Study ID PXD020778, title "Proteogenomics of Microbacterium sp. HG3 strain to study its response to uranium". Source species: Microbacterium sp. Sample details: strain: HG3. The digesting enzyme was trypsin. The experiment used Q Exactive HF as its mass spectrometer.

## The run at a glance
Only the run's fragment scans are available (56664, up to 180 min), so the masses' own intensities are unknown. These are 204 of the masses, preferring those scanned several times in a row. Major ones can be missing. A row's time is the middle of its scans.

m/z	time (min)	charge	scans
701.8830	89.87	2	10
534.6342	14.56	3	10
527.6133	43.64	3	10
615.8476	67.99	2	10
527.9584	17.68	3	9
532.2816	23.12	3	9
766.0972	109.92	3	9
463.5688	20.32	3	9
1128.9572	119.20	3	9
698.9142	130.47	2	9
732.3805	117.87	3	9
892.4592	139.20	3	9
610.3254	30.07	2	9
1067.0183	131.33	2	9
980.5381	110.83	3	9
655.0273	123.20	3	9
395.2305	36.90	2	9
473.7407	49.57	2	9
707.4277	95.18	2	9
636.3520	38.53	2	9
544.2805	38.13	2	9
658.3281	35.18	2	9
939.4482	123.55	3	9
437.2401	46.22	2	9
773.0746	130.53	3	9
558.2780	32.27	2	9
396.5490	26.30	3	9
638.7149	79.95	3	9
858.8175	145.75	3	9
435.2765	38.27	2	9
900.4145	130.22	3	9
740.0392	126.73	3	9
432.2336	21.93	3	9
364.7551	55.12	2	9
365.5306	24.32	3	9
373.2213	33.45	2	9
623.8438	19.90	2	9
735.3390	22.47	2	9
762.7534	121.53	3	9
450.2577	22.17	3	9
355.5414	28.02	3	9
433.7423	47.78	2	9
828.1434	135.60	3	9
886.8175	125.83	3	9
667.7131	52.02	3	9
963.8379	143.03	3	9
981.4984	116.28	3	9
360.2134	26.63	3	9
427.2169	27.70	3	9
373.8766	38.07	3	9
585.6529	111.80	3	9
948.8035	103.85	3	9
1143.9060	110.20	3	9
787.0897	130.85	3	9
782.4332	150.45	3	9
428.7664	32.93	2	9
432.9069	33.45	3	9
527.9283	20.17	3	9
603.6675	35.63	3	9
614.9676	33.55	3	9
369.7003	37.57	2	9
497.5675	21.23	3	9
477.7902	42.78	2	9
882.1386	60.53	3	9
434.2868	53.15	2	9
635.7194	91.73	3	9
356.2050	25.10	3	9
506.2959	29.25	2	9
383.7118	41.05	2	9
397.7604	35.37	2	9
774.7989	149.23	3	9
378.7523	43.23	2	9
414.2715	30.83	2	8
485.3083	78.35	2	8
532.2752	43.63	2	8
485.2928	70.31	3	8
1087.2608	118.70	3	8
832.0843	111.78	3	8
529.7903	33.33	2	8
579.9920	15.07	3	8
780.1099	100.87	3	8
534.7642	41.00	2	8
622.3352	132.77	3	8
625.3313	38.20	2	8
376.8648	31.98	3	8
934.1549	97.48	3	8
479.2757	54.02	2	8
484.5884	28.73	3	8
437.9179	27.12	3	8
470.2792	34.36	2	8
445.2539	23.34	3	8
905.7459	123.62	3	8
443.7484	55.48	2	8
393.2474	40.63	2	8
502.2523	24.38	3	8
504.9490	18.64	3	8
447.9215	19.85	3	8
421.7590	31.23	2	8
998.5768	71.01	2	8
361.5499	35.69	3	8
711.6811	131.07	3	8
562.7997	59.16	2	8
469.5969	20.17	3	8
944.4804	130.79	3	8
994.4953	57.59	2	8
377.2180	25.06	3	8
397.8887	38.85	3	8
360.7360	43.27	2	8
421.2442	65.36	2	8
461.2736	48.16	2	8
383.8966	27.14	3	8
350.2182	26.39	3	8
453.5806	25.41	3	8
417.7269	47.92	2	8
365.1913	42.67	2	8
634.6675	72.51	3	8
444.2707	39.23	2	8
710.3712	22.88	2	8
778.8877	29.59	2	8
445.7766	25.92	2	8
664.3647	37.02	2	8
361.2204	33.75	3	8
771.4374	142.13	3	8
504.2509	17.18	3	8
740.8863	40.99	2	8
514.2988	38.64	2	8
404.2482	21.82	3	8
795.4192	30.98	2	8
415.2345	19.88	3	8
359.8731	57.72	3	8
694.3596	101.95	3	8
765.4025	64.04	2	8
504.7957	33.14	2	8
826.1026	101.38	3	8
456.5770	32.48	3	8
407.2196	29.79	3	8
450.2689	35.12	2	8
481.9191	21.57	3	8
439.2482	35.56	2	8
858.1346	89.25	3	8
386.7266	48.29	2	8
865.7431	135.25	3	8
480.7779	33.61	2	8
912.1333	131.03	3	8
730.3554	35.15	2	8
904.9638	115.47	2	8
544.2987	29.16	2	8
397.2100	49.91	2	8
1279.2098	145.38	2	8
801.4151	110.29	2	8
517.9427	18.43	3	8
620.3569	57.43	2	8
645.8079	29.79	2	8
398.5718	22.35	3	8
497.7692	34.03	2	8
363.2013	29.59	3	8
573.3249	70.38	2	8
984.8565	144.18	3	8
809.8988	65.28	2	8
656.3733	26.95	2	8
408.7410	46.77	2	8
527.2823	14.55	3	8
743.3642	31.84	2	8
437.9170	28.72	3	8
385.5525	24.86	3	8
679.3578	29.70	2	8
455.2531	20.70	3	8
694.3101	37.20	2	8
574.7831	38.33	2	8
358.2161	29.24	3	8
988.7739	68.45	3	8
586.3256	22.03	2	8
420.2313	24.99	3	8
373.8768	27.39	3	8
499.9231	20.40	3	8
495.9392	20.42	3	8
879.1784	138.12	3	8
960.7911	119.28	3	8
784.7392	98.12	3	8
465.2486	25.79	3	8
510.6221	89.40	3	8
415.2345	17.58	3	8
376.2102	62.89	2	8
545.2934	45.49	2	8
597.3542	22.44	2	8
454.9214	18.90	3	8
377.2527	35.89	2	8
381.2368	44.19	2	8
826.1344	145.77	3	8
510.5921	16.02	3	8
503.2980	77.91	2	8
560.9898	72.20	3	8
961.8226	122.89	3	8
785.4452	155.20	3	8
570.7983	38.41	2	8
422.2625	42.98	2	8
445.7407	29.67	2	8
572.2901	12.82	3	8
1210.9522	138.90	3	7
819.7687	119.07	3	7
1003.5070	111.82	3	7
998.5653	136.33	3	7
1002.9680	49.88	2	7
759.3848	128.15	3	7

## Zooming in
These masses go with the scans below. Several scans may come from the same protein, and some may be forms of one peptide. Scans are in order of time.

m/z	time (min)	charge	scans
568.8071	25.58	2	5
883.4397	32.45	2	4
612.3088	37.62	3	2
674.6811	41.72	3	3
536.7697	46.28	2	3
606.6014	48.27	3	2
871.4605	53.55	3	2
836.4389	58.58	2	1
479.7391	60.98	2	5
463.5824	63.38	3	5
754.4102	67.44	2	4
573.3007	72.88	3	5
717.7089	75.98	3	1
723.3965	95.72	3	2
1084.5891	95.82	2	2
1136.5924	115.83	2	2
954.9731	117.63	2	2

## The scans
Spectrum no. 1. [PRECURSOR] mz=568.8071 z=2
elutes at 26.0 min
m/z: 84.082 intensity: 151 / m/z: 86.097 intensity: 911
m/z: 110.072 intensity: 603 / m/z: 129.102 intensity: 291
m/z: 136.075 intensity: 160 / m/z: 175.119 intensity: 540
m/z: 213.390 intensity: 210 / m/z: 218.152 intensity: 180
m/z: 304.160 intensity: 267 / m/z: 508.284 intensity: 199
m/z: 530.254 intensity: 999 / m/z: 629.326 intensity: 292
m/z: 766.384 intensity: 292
What each peak is: 175.119 = y1; 304.160 = y2; 530.254 = y4; 629.326 = y5; 766.384 = y6; 508.284 = b5; 86.097 = immonium L/I; 110.072 = immonium H
Proposed sequence: ISGLHVPEER [almost certain, 99%]

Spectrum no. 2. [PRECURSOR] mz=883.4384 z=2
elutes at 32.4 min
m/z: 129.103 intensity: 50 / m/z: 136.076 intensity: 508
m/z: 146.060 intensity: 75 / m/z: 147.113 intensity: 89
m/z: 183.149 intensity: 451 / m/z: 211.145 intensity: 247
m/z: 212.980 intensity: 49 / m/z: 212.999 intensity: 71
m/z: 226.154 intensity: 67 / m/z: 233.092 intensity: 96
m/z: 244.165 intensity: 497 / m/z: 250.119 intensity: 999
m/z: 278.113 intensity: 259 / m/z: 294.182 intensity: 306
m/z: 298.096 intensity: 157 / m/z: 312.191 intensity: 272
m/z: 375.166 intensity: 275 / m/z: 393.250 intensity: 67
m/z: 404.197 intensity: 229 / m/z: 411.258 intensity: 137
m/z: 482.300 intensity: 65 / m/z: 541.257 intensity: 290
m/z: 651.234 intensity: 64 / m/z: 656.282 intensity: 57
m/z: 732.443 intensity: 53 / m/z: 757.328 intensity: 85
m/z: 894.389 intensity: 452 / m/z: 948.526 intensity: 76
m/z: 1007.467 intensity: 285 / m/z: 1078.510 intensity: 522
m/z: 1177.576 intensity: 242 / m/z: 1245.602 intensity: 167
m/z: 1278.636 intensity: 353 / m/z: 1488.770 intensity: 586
What each peak is: 147.113 = y1; 244.165 = y2; 404.197 = y3; 541.257 = y4; 656.282 = y5; 757.328 = y6; 894.389 = y7; 1007.467 = y8; 1078.510 = y9; 1177.576 = y10; 1278.636 = y11; 1488.770 = y13; 278.113 = b2; 375.166 = b3; 129.103 = y1-H2O; 226.154 = y2-H2O; 250.119 = a2; 183.149 = PI-CO internal; 211.145 = PI internal; 294.182 = PIT-H2O internal; 298.096 = HC(+57.02) internal; 312.191 = PIT internal; 411.258 = PITV internal; 482.300 = PITVA internal; 136.076 = immonium Y
Proposed sequence: NYPITVALHTDHC(+57.02)PK [almost certain, 99%]

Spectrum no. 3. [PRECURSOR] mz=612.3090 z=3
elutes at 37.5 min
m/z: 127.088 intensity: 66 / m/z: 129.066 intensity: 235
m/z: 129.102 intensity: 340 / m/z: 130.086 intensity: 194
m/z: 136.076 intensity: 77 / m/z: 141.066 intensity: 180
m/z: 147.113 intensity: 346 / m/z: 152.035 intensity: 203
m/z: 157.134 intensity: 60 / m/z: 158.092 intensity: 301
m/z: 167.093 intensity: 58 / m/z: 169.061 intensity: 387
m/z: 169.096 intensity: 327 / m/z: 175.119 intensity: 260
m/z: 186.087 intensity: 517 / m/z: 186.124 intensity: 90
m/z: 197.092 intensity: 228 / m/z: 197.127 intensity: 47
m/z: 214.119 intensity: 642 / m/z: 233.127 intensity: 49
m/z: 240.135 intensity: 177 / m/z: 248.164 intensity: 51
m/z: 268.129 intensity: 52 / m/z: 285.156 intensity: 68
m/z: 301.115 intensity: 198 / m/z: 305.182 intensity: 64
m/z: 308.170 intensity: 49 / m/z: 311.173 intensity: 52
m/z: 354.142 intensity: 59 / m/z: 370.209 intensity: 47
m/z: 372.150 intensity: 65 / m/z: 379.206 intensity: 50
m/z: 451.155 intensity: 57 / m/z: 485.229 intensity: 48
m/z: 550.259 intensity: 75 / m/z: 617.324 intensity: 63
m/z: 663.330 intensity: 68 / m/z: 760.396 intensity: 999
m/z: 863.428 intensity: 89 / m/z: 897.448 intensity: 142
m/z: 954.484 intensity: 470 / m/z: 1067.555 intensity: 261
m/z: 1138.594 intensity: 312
What each peak is: -
Proposed sequence: unknown
Seems to contain ions of: VNADGGAIALGHPLGSSGSR, 3+, precursor 612.65. Ions: 175.119 = y1; 214.119 = b2; 285.156 = b3; 550.259 = y6; 760.396 = y8; 897.448 = y9; 1067.555 = y11; 1138.594 = y12

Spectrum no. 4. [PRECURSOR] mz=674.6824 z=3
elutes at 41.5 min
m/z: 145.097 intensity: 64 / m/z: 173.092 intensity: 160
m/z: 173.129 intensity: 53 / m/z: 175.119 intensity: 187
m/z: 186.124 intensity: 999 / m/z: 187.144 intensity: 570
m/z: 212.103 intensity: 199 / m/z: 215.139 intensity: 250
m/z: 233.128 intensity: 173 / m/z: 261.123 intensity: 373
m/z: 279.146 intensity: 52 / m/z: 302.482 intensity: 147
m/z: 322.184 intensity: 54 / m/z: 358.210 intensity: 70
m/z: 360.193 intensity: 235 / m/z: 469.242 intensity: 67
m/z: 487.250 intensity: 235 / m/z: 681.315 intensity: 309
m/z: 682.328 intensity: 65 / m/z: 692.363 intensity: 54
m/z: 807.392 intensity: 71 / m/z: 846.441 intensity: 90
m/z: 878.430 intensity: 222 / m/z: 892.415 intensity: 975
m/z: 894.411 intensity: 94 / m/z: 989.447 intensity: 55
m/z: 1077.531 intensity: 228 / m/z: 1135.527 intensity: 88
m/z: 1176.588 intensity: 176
What each peak is: 175.119 = y1; 322.184 = y2; 681.315 = y5; 892.415 = y7; 1077.531 = y9; 1176.588 = y10; 173.092 = b2; 358.210 = b4; 487.250 = b5; 846.441 = b8; 212.103 = b3-H2O; 469.242 = b5-H2O; 145.097 = a2; 186.124 = GK internal; 233.128 = PY-CO internal; 261.123 = PY internal; 360.193 = PYV internal
Proposed sequence: ATGKEPYVVGKPNPMMFR [almost certain, 99%]
Likely co-fragmented peptide: TLEQADVDMTVK, 2+, precursor 675.33. Ions: 215.139 = b2; 692.363 = y6; 807.392 = y7; 878.430 = y8; 1135.527 = y10

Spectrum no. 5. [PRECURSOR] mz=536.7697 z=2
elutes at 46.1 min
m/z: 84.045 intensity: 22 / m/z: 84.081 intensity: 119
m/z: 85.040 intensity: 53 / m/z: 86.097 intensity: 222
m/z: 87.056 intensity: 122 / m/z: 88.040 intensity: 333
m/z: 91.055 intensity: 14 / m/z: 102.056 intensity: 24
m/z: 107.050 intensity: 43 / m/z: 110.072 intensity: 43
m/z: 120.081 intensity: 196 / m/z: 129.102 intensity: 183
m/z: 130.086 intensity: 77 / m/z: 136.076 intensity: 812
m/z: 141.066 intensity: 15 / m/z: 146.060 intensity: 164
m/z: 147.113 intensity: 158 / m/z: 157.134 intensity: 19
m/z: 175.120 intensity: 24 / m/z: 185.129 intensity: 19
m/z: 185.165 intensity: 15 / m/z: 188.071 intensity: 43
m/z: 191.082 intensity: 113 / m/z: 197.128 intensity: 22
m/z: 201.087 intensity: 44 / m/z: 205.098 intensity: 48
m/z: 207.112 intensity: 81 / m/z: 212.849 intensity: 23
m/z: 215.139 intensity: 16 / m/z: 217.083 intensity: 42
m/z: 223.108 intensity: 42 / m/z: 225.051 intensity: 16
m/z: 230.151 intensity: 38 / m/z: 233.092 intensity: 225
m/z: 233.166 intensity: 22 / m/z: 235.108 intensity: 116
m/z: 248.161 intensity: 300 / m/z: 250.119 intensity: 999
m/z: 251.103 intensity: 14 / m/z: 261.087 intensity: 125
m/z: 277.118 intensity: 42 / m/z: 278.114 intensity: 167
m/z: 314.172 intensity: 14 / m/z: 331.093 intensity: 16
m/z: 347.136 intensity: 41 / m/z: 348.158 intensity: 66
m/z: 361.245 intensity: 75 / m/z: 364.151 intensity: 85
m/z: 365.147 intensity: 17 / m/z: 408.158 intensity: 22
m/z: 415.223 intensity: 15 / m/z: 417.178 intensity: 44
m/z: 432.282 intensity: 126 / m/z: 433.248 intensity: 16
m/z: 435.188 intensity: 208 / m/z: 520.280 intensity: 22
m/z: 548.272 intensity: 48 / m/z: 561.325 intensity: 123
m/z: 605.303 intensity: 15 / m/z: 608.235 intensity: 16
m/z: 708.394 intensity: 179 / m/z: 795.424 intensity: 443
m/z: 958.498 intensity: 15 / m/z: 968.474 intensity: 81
What each peak is: 147.113 = y1; 248.161 = y2; 361.245 = y3; 432.282 = y4; 561.325 = y5; 708.394 = y6; 795.424 = y7; 958.498 = y8; 278.114 = b2; 365.147 = b3; 129.102 = y1-H2O; 130.086 = y1-NH3; 230.151 = y2-H2O; 261.087 = b2-NH3; 347.136 = b3-H2O; 87.056 = a1; 250.119 = a2; 157.134 = AI-CO internal; 185.129 = AI internal; 197.128 = IT-H2O internal; 201.087 = EA internal; 207.112 = SF-CO internal; 215.139 = IT internal; 223.108 = YS-CO internal; 233.092 = YS-H2O internal; 235.108 = SF internal; 251.103 = YS internal; 277.118 = FE internal; 314.172 = EAI internal; 348.158 = FEA internal; 364.151 = SFE internal; 415.223 = EAIT internal; 435.188 = SFEA internal; 84.045 = immonium E-H2O; 84.081 = immonium K-NH3; 86.097 = immonium L/I; 102.056 = immonium E; 120.081 = immonium F; 136.076 = immonium Y
Proposed sequence: NYSFEAITK [almost certain, 99%]

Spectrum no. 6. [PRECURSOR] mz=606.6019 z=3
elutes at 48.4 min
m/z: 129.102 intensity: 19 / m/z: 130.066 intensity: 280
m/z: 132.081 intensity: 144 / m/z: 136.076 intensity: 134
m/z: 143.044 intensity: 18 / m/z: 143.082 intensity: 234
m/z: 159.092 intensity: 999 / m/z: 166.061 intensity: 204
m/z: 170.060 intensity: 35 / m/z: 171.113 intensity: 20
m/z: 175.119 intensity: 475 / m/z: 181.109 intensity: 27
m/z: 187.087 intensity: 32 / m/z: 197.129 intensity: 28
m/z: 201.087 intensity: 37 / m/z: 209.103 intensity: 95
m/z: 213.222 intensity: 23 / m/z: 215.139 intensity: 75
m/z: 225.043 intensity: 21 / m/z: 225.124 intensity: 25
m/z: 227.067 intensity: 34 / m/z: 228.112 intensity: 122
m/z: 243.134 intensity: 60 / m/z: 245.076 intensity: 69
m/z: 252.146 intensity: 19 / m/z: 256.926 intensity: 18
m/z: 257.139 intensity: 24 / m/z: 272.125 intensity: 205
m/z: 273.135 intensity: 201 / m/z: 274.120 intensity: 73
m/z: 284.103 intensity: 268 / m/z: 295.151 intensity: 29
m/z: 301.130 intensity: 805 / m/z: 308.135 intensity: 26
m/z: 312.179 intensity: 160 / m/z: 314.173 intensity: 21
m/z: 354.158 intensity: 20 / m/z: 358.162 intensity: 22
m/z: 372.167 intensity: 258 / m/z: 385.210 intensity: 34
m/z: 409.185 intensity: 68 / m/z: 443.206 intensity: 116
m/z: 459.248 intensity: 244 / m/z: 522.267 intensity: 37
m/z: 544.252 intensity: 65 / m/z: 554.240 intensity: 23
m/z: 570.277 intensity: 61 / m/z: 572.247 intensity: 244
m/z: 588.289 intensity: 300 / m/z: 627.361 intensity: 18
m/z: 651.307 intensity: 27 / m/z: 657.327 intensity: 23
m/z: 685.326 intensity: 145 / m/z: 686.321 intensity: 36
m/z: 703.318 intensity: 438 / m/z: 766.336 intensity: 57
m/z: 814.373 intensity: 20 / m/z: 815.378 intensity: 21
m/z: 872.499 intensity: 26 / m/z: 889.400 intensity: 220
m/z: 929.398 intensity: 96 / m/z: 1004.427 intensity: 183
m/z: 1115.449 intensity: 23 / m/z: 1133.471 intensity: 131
What each peak is: 175.119 = y1; 312.179 = y2; 459.248 = y3; 588.289 = y4; 703.318 = y5; 889.400 = y6; 1004.427 = y7; 1133.471 = y8; 301.130 = b2; 372.167 = b3; 443.206 = b4; 572.247 = b5; 685.326 = b6; 814.373 = b7; 929.398 = b8; 295.151 = y2-NH3; 570.277 = y4-H2O; 1115.449 = y8-H2O; 354.158 = b3-H2O; 554.240 = b5-H2O; 273.135 = a2; 544.252 = a5; 143.082 = AA internal; 181.109 = HA-CO internal; 201.087 = AE internal; 209.103 = HA internal; 215.139 = EI-CO internal; 225.124 = EI-H2O internal; 227.067 = ED-H2O internal; 243.134 = EI internal; 245.076 = ED internal; 272.125 = AAE internal; 314.173 = AEI internal; 358.162 = IED internal; 385.210 = AAEI internal; 409.185 = HAAE internal; 136.076 = immonium Y; 159.092 = immonium W; 815.378 = b7+i
Proposed sequence: YHAAEIEDWDEFHR [almost certain, 99%]

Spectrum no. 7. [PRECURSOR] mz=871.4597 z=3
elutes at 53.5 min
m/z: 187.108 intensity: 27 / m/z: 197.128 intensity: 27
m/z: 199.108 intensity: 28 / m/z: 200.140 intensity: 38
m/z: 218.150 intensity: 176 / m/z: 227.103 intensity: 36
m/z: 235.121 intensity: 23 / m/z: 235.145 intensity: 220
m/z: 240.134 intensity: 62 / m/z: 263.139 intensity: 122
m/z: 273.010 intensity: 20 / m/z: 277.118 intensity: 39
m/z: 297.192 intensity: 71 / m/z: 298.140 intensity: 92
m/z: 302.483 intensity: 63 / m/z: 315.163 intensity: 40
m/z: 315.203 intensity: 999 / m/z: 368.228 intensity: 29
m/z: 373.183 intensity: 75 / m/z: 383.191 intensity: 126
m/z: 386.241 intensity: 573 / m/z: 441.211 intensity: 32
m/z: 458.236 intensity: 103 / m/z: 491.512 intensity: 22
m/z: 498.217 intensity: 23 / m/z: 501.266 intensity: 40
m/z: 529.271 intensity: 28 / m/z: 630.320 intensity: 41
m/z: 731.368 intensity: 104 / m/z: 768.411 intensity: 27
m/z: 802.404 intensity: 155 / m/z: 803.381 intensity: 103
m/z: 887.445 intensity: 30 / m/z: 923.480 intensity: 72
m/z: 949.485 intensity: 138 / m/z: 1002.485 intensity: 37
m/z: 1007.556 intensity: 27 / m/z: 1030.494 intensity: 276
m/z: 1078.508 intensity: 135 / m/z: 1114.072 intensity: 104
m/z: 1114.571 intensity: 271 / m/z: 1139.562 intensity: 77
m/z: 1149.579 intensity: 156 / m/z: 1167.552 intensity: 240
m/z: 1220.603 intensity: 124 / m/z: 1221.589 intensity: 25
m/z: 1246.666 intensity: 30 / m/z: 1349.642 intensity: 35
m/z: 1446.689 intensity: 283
What each peak is: 218.150 = y2; 315.203 = y3; 386.241 = y4; 501.266 = y5; 1007.556 = y11; 1246.666 = y14; 263.139 = b2; 887.445 = b16²⁺; 1114.072 = b21²⁺; 1149.579 = b22²⁺; 200.140 = y2-H2O; 297.192 = y3-H2O; 368.228 = y4-H2O; 1349.642 = b11-NH3; 235.145 = a2; 197.128 = PV internal; 240.134 = PAA internal; 277.118 = FE internal; 383.191 = PVAD internal; 1114.571 = b21²⁺+i
Proposed sequence: YVFEEFAARPRPAAPAAPVADAPAK [highly likely, 90%]
Likely co-fragmented peptide: SERPAFDLNHPEAAEFATTAPGER, 3+, precursor 871.75. Ions: 373.183 = b3; 458.236 = y4; 529.271 = y5; 630.320 = y6; 731.368 = y7; 802.404 = y8; 1030.494 = b9; 1167.552 = b10; 1446.689 = y14

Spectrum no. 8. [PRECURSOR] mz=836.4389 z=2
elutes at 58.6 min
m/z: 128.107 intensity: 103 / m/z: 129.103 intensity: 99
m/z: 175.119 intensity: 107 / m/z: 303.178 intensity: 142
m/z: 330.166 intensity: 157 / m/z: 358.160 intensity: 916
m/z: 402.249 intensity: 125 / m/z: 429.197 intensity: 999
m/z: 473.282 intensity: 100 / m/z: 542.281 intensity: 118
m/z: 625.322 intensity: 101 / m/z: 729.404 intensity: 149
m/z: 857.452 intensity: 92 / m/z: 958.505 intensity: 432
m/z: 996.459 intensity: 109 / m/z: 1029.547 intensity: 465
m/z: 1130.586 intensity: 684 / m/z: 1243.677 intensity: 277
What each peak is: 175.119 = y1; 303.178 = y2; 402.249 = y3; 473.282 = y4; 729.404 = y6; 857.452 = y7; 958.505 = y8; 1029.547 = y9; 1130.586 = y10; 1243.677 = y11; 358.160 = b3; 429.197 = b4; 542.281 = b5; 625.322 = b6-H2O; 330.166 = a3
Proposed sequence: (+42.01)-TDVALTATQQQAVQR [almost certain, 99%]

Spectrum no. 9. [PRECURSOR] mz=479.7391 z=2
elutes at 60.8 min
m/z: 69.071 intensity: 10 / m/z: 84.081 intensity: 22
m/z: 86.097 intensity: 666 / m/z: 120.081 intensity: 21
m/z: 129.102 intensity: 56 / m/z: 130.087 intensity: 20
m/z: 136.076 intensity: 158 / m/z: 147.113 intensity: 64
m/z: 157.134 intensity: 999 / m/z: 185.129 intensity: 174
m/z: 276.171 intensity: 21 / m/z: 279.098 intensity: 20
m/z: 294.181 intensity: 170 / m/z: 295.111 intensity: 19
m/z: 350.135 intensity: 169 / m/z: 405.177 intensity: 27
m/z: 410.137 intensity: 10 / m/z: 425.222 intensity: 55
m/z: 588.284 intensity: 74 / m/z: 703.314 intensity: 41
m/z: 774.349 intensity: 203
What each peak is: 147.113 = y1; 294.181 = y2; 425.222 = y3; 588.284 = y4; 703.314 = y5; 774.349 = y6; 185.129 = b2; 129.102 = y1-H2O; 130.087 = y1-NH3; 276.171 = y2-H2O; 157.134 = a2; 279.098 = DY internal; 295.111 = YM internal; 350.135 = ADY internal; 410.137 = DYM internal; 84.081 = immonium K-NH3; 86.097 = immonium L/I; 120.081 = immonium F; 136.076 = immonium Y
Proposed sequence: AIADYMFK [almost certain, 99%]

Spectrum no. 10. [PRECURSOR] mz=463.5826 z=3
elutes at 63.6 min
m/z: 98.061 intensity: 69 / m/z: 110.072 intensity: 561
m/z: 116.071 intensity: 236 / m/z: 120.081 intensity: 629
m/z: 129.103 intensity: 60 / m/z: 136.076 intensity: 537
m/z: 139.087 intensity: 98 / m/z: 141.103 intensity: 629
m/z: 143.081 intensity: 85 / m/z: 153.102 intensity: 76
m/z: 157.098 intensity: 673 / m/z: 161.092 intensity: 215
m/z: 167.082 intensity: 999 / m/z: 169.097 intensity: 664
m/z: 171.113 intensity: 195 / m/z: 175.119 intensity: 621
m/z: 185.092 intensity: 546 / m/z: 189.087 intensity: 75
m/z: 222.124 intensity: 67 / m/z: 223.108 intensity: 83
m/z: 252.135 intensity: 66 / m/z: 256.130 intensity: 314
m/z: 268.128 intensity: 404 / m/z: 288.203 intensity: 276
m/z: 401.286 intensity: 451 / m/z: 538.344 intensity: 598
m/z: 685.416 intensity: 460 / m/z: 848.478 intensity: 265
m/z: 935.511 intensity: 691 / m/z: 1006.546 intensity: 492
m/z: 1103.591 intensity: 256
What each peak is: -
Proposed sequence: none found

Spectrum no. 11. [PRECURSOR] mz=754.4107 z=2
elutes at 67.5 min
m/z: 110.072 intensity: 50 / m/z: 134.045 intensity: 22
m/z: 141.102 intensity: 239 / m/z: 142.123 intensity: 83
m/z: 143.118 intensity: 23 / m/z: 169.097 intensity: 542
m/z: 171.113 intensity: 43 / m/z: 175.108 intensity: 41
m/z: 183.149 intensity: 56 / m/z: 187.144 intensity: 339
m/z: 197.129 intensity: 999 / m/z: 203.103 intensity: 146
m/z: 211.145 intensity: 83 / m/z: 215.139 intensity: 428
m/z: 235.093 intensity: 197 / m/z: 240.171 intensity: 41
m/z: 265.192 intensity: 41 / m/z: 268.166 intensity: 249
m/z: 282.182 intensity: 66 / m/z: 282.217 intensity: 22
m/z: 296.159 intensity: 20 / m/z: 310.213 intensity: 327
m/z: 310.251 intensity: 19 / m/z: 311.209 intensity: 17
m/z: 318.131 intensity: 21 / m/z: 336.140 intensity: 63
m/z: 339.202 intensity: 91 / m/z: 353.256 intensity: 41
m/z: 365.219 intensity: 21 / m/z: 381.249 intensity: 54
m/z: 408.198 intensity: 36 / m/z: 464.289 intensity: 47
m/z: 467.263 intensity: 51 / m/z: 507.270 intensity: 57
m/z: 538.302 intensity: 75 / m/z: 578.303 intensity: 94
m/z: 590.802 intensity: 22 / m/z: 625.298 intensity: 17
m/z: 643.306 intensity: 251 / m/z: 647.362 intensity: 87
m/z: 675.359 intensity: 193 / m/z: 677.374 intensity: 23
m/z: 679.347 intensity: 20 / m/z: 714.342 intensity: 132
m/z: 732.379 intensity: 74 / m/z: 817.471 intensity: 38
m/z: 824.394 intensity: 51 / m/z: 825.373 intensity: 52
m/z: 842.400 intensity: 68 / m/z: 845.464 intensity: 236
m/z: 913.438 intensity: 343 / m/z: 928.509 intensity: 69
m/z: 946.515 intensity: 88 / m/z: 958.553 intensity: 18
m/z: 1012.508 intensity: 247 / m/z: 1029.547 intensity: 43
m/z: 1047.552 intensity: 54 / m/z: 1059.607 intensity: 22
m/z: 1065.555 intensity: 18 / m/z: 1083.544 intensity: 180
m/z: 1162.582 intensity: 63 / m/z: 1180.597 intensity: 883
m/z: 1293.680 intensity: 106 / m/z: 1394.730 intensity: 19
What each peak is: 134.045 = y1; 235.093 = y2; 336.140 = y3; 643.306 = y6; 714.342 = y7; 842.400 = y8; 913.438 = y9; 1012.508 = y10; 1083.544 = y11; 1180.597 = y12; 590.802 = y12²⁺; 1293.680 = y13; 1394.730 = y14; 215.139 = b2; 318.131 = y3-H2O; 625.298 = y6-H2O; 824.394 = y8-H2O; 825.373 = y8-NH3; 1162.582 = y12-H2O; 197.129 = b2-H2O; 310.213 = b3-H2O; 187.144 = a2; 141.102 = PA-CO internal; 143.118 = AV-CO internal; 169.097 = PA internal; 171.113 = AV internal; 175.108 = TT-CO internal; 183.149 = LP-CO internal; 203.103 = TT internal; 211.145 = LP internal; 268.166 = PAV internal; 282.182 = LPA internal; 339.202 = PAVA internal; 381.249 = LPAV internal; 408.198 = AQAH internal; 467.263 = PAVAQ internal; 538.302 = PAVAQA internal; 110.072 = immonium H
Proposed sequence: ITLPAVAQAHGLTTD [almost certain, 99%]

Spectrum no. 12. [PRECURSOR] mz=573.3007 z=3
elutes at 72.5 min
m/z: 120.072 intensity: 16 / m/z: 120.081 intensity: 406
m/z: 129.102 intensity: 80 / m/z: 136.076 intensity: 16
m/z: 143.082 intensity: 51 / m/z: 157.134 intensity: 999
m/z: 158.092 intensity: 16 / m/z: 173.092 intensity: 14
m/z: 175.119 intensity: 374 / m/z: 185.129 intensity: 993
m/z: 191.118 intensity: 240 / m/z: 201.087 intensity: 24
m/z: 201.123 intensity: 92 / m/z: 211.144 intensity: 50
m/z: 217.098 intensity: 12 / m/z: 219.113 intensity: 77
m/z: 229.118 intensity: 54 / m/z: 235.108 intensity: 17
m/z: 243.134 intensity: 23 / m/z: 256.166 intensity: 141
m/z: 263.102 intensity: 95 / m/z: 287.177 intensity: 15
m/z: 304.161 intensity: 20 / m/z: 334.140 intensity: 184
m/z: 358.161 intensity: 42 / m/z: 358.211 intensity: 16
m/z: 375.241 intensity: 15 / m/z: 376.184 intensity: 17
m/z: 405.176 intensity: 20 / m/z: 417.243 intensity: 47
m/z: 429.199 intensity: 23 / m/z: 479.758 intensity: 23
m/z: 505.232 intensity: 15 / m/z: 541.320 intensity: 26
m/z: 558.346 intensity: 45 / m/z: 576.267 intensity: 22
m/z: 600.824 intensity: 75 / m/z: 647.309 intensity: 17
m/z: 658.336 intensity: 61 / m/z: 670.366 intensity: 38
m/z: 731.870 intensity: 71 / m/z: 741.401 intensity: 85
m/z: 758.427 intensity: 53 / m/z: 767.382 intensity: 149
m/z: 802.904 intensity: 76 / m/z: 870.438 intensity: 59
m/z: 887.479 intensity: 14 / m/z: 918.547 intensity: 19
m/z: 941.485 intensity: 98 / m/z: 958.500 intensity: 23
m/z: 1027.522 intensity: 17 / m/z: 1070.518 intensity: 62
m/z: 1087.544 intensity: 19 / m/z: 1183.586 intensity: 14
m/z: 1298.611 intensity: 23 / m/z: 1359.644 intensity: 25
What each peak is: 175.119 = y1; 731.870 = y11²⁺; 767.382 = y12²⁺; 802.904 = y13²⁺; 185.129 = b2; 256.166 = b3; 1087.544 = b9; 658.336 = b11²⁺; 158.092 = y1-NH3; 1070.518 = b9-NH3; 157.134 = a2; 143.082 = AA internal; 173.092 = AE-CO internal; 201.087 = AE internal; 201.123 = DL-CO internal; 229.118 = DL internal
Proposed sequence: LAAEKQWLM(+15.99)DLLDR [highly likely, 90%]

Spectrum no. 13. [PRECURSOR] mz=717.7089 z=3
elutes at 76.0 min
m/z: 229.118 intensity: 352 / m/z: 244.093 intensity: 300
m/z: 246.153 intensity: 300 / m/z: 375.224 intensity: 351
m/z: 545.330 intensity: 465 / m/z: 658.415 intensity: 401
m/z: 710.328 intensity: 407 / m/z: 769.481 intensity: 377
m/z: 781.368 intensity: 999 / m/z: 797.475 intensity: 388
What each peak is: 375.224 = y3; 545.330 = y5; 658.415 = y6; 710.328 = b7; 781.368 = b8; 229.118 = ID internal; 244.093 = DQ internal
Proposed sequence: LHEAMGAAIDQDGALIGIVEK [highly likely, 90%]

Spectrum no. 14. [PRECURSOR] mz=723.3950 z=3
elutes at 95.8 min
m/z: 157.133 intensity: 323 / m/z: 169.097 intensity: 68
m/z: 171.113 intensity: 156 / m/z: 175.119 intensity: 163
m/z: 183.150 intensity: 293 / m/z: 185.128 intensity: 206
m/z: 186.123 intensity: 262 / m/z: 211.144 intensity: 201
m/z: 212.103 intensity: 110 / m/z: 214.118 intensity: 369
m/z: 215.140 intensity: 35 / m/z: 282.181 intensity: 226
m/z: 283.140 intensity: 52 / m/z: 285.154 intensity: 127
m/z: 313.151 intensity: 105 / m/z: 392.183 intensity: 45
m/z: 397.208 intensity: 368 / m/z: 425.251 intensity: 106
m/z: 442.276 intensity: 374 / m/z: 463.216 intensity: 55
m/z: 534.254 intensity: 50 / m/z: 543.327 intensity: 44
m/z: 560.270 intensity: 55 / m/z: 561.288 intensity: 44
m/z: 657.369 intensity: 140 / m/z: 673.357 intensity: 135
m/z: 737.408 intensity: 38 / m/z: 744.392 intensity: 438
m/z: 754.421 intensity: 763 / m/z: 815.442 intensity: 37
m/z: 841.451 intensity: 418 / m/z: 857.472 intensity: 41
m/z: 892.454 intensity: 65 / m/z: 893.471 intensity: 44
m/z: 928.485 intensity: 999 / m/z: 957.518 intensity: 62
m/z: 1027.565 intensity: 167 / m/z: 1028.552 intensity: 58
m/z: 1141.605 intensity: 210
What each peak is: 175.119 = y1; 442.276 = y4; 543.327 = y5; 657.369 = y6; 754.421 = y7; 841.451 = y8; 928.485 = y9; 185.128 = b2; 282.181 = b3; 744.392 = b7; 857.472 = b8; 425.251 = y4-NH3; 157.133 = a2; 169.097 = AP internal; 171.113 = AV internal; 183.150 = PL-CO internal; 186.123 = VN-CO internal; 211.144 = PL internal; 212.103 = PN internal; 214.118 = VN internal; 285.154 = AVN internal; 313.151 = PNT internal; 392.183 = DYL internal; 397.208 = PLAD internal; 463.216 = LADY internal; 560.270 = PLADY internal; 673.357 = PLADYL internal
Proposed sequence: LAPLADYLAVNVSSPNTPGLR [almost certain, 99%]

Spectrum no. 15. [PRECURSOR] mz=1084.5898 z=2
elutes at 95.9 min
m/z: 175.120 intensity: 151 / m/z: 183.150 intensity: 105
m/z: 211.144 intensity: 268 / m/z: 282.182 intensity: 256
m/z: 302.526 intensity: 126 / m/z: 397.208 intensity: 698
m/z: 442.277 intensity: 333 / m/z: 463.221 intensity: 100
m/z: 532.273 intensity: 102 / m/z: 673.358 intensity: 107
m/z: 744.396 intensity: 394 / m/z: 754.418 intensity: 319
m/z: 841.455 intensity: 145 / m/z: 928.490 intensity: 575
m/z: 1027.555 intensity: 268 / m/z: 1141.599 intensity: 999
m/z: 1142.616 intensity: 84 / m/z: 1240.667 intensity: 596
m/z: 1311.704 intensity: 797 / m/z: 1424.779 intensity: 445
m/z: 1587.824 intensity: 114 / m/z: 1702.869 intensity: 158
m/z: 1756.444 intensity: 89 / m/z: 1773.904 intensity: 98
The same neutral mass as scan 14, at another charge and at about the same time. Recurring here: scan 14's b3, b7, y1, y4, y7, y8 and y9.
What each peak is: 175.120 = y1; 442.277 = y4; 754.418 = y7; 841.455 = y8; 928.490 = y9; 1027.555 = y10; 1141.599 = y11; 1240.667 = y12; 1311.704 = y13; 1424.779 = y14; 1587.824 = y15; 1702.869 = y16; 1773.904 = y17; 282.182 = b3; 744.396 = b7; 183.150 = PL-CO internal; 211.144 = PL internal; 397.208 = PLAD internal; 463.221 = LADY internal; 673.358 = PLADYL internal
Proposed sequence: LAPLADYLAVNVSSPNTPGLR [almost certain, 99%]

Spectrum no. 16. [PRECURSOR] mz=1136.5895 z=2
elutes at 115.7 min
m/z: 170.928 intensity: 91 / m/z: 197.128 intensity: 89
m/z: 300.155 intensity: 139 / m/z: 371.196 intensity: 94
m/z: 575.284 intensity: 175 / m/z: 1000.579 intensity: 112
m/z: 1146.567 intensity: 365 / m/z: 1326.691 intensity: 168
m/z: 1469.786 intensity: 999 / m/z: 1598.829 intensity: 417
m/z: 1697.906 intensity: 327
What each peak is: 1146.567 = y11; 1469.786 = y14; 1598.829 = y15; 1697.906 = y16; 300.155 = b3; 371.196 = b4; 575.284 = b6
Proposed sequence: DALAGFVEPLIAASEEEVKAGR [highly likely, 90%]

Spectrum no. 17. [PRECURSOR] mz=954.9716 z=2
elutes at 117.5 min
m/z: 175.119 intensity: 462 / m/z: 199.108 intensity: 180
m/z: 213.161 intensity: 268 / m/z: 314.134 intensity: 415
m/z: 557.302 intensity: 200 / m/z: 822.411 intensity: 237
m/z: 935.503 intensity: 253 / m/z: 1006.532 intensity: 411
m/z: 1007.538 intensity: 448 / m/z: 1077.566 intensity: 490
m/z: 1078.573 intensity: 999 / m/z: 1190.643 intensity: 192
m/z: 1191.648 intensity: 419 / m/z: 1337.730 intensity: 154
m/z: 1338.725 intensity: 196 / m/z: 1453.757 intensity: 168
What each peak is: 175.119 = y1; 822.411 = y7; 935.503 = y8; 1006.532 = y9; 1077.566 = y10; 1190.643 = y11; 1337.730 = y12; 199.108 = PT internal; 314.134 = PTD internal; 1007.538 = y9+i; 1338.725 = y12+i
Proposed sequence: GSNPTDFLAAIENVAYAR [highly likely, 90%]

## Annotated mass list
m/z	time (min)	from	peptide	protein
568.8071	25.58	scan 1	ISGLHVPEER	HAD-IIA family hydrolase (A0AAJ5VAK9)
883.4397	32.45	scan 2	NYPITVALHTDHC(+57.02)PK	fba
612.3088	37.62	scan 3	unknown	-
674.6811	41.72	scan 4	ATGKEPYVVGKPNPMMFR	HAD-IIA family hydrolase (A0AAJ5VAK9)
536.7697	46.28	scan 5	NYSFEAITK	HAD-IIA family hydrolase (A0AAJ5VAK9)
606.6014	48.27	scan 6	YHAAEIEDWDEFHR	-
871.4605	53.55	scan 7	YVFEEFAARPRPAAPAAPVADAPAK	-
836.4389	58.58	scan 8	(+42.01)-TDVALTATQQQAVQR	-
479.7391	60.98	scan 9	AIADYMFK	fba
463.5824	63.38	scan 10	unknown	-
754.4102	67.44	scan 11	ITLPAVAQAHGLTTD	-
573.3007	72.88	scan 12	LAAEKQWLM(+15.99)DLLDR	-
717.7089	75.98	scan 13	LHEAMGAAIDQDGALIGIVEK	-
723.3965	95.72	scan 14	LAPLADYLAVNVSSPNTPGLR	pyrD
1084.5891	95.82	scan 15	LAPLADYLAVNVSSPNTPGLR	pyrD
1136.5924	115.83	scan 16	DALAGFVEPLIAASEEEVKAGR	fba
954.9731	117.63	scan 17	GSNPTDFLAAIENVAYAR	-

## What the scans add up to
- Scans 1, 4 and 5: 3 peptides of HAD-IIA family hydrolase (PWF71_15635, A0AAJ5VAK9, Microbacterium maritypicum). These scans cover residues 62-71, 126-134 and 174-191 of its 270 residues.
- Scans 2, 9 and 16: 3 peptides of Fructose-bisphosphate aldolase (fba, A0A4Y4B516, Microbacterium maritypicum). These scans cover residues 85-121 and 285-292 of its 342 residues.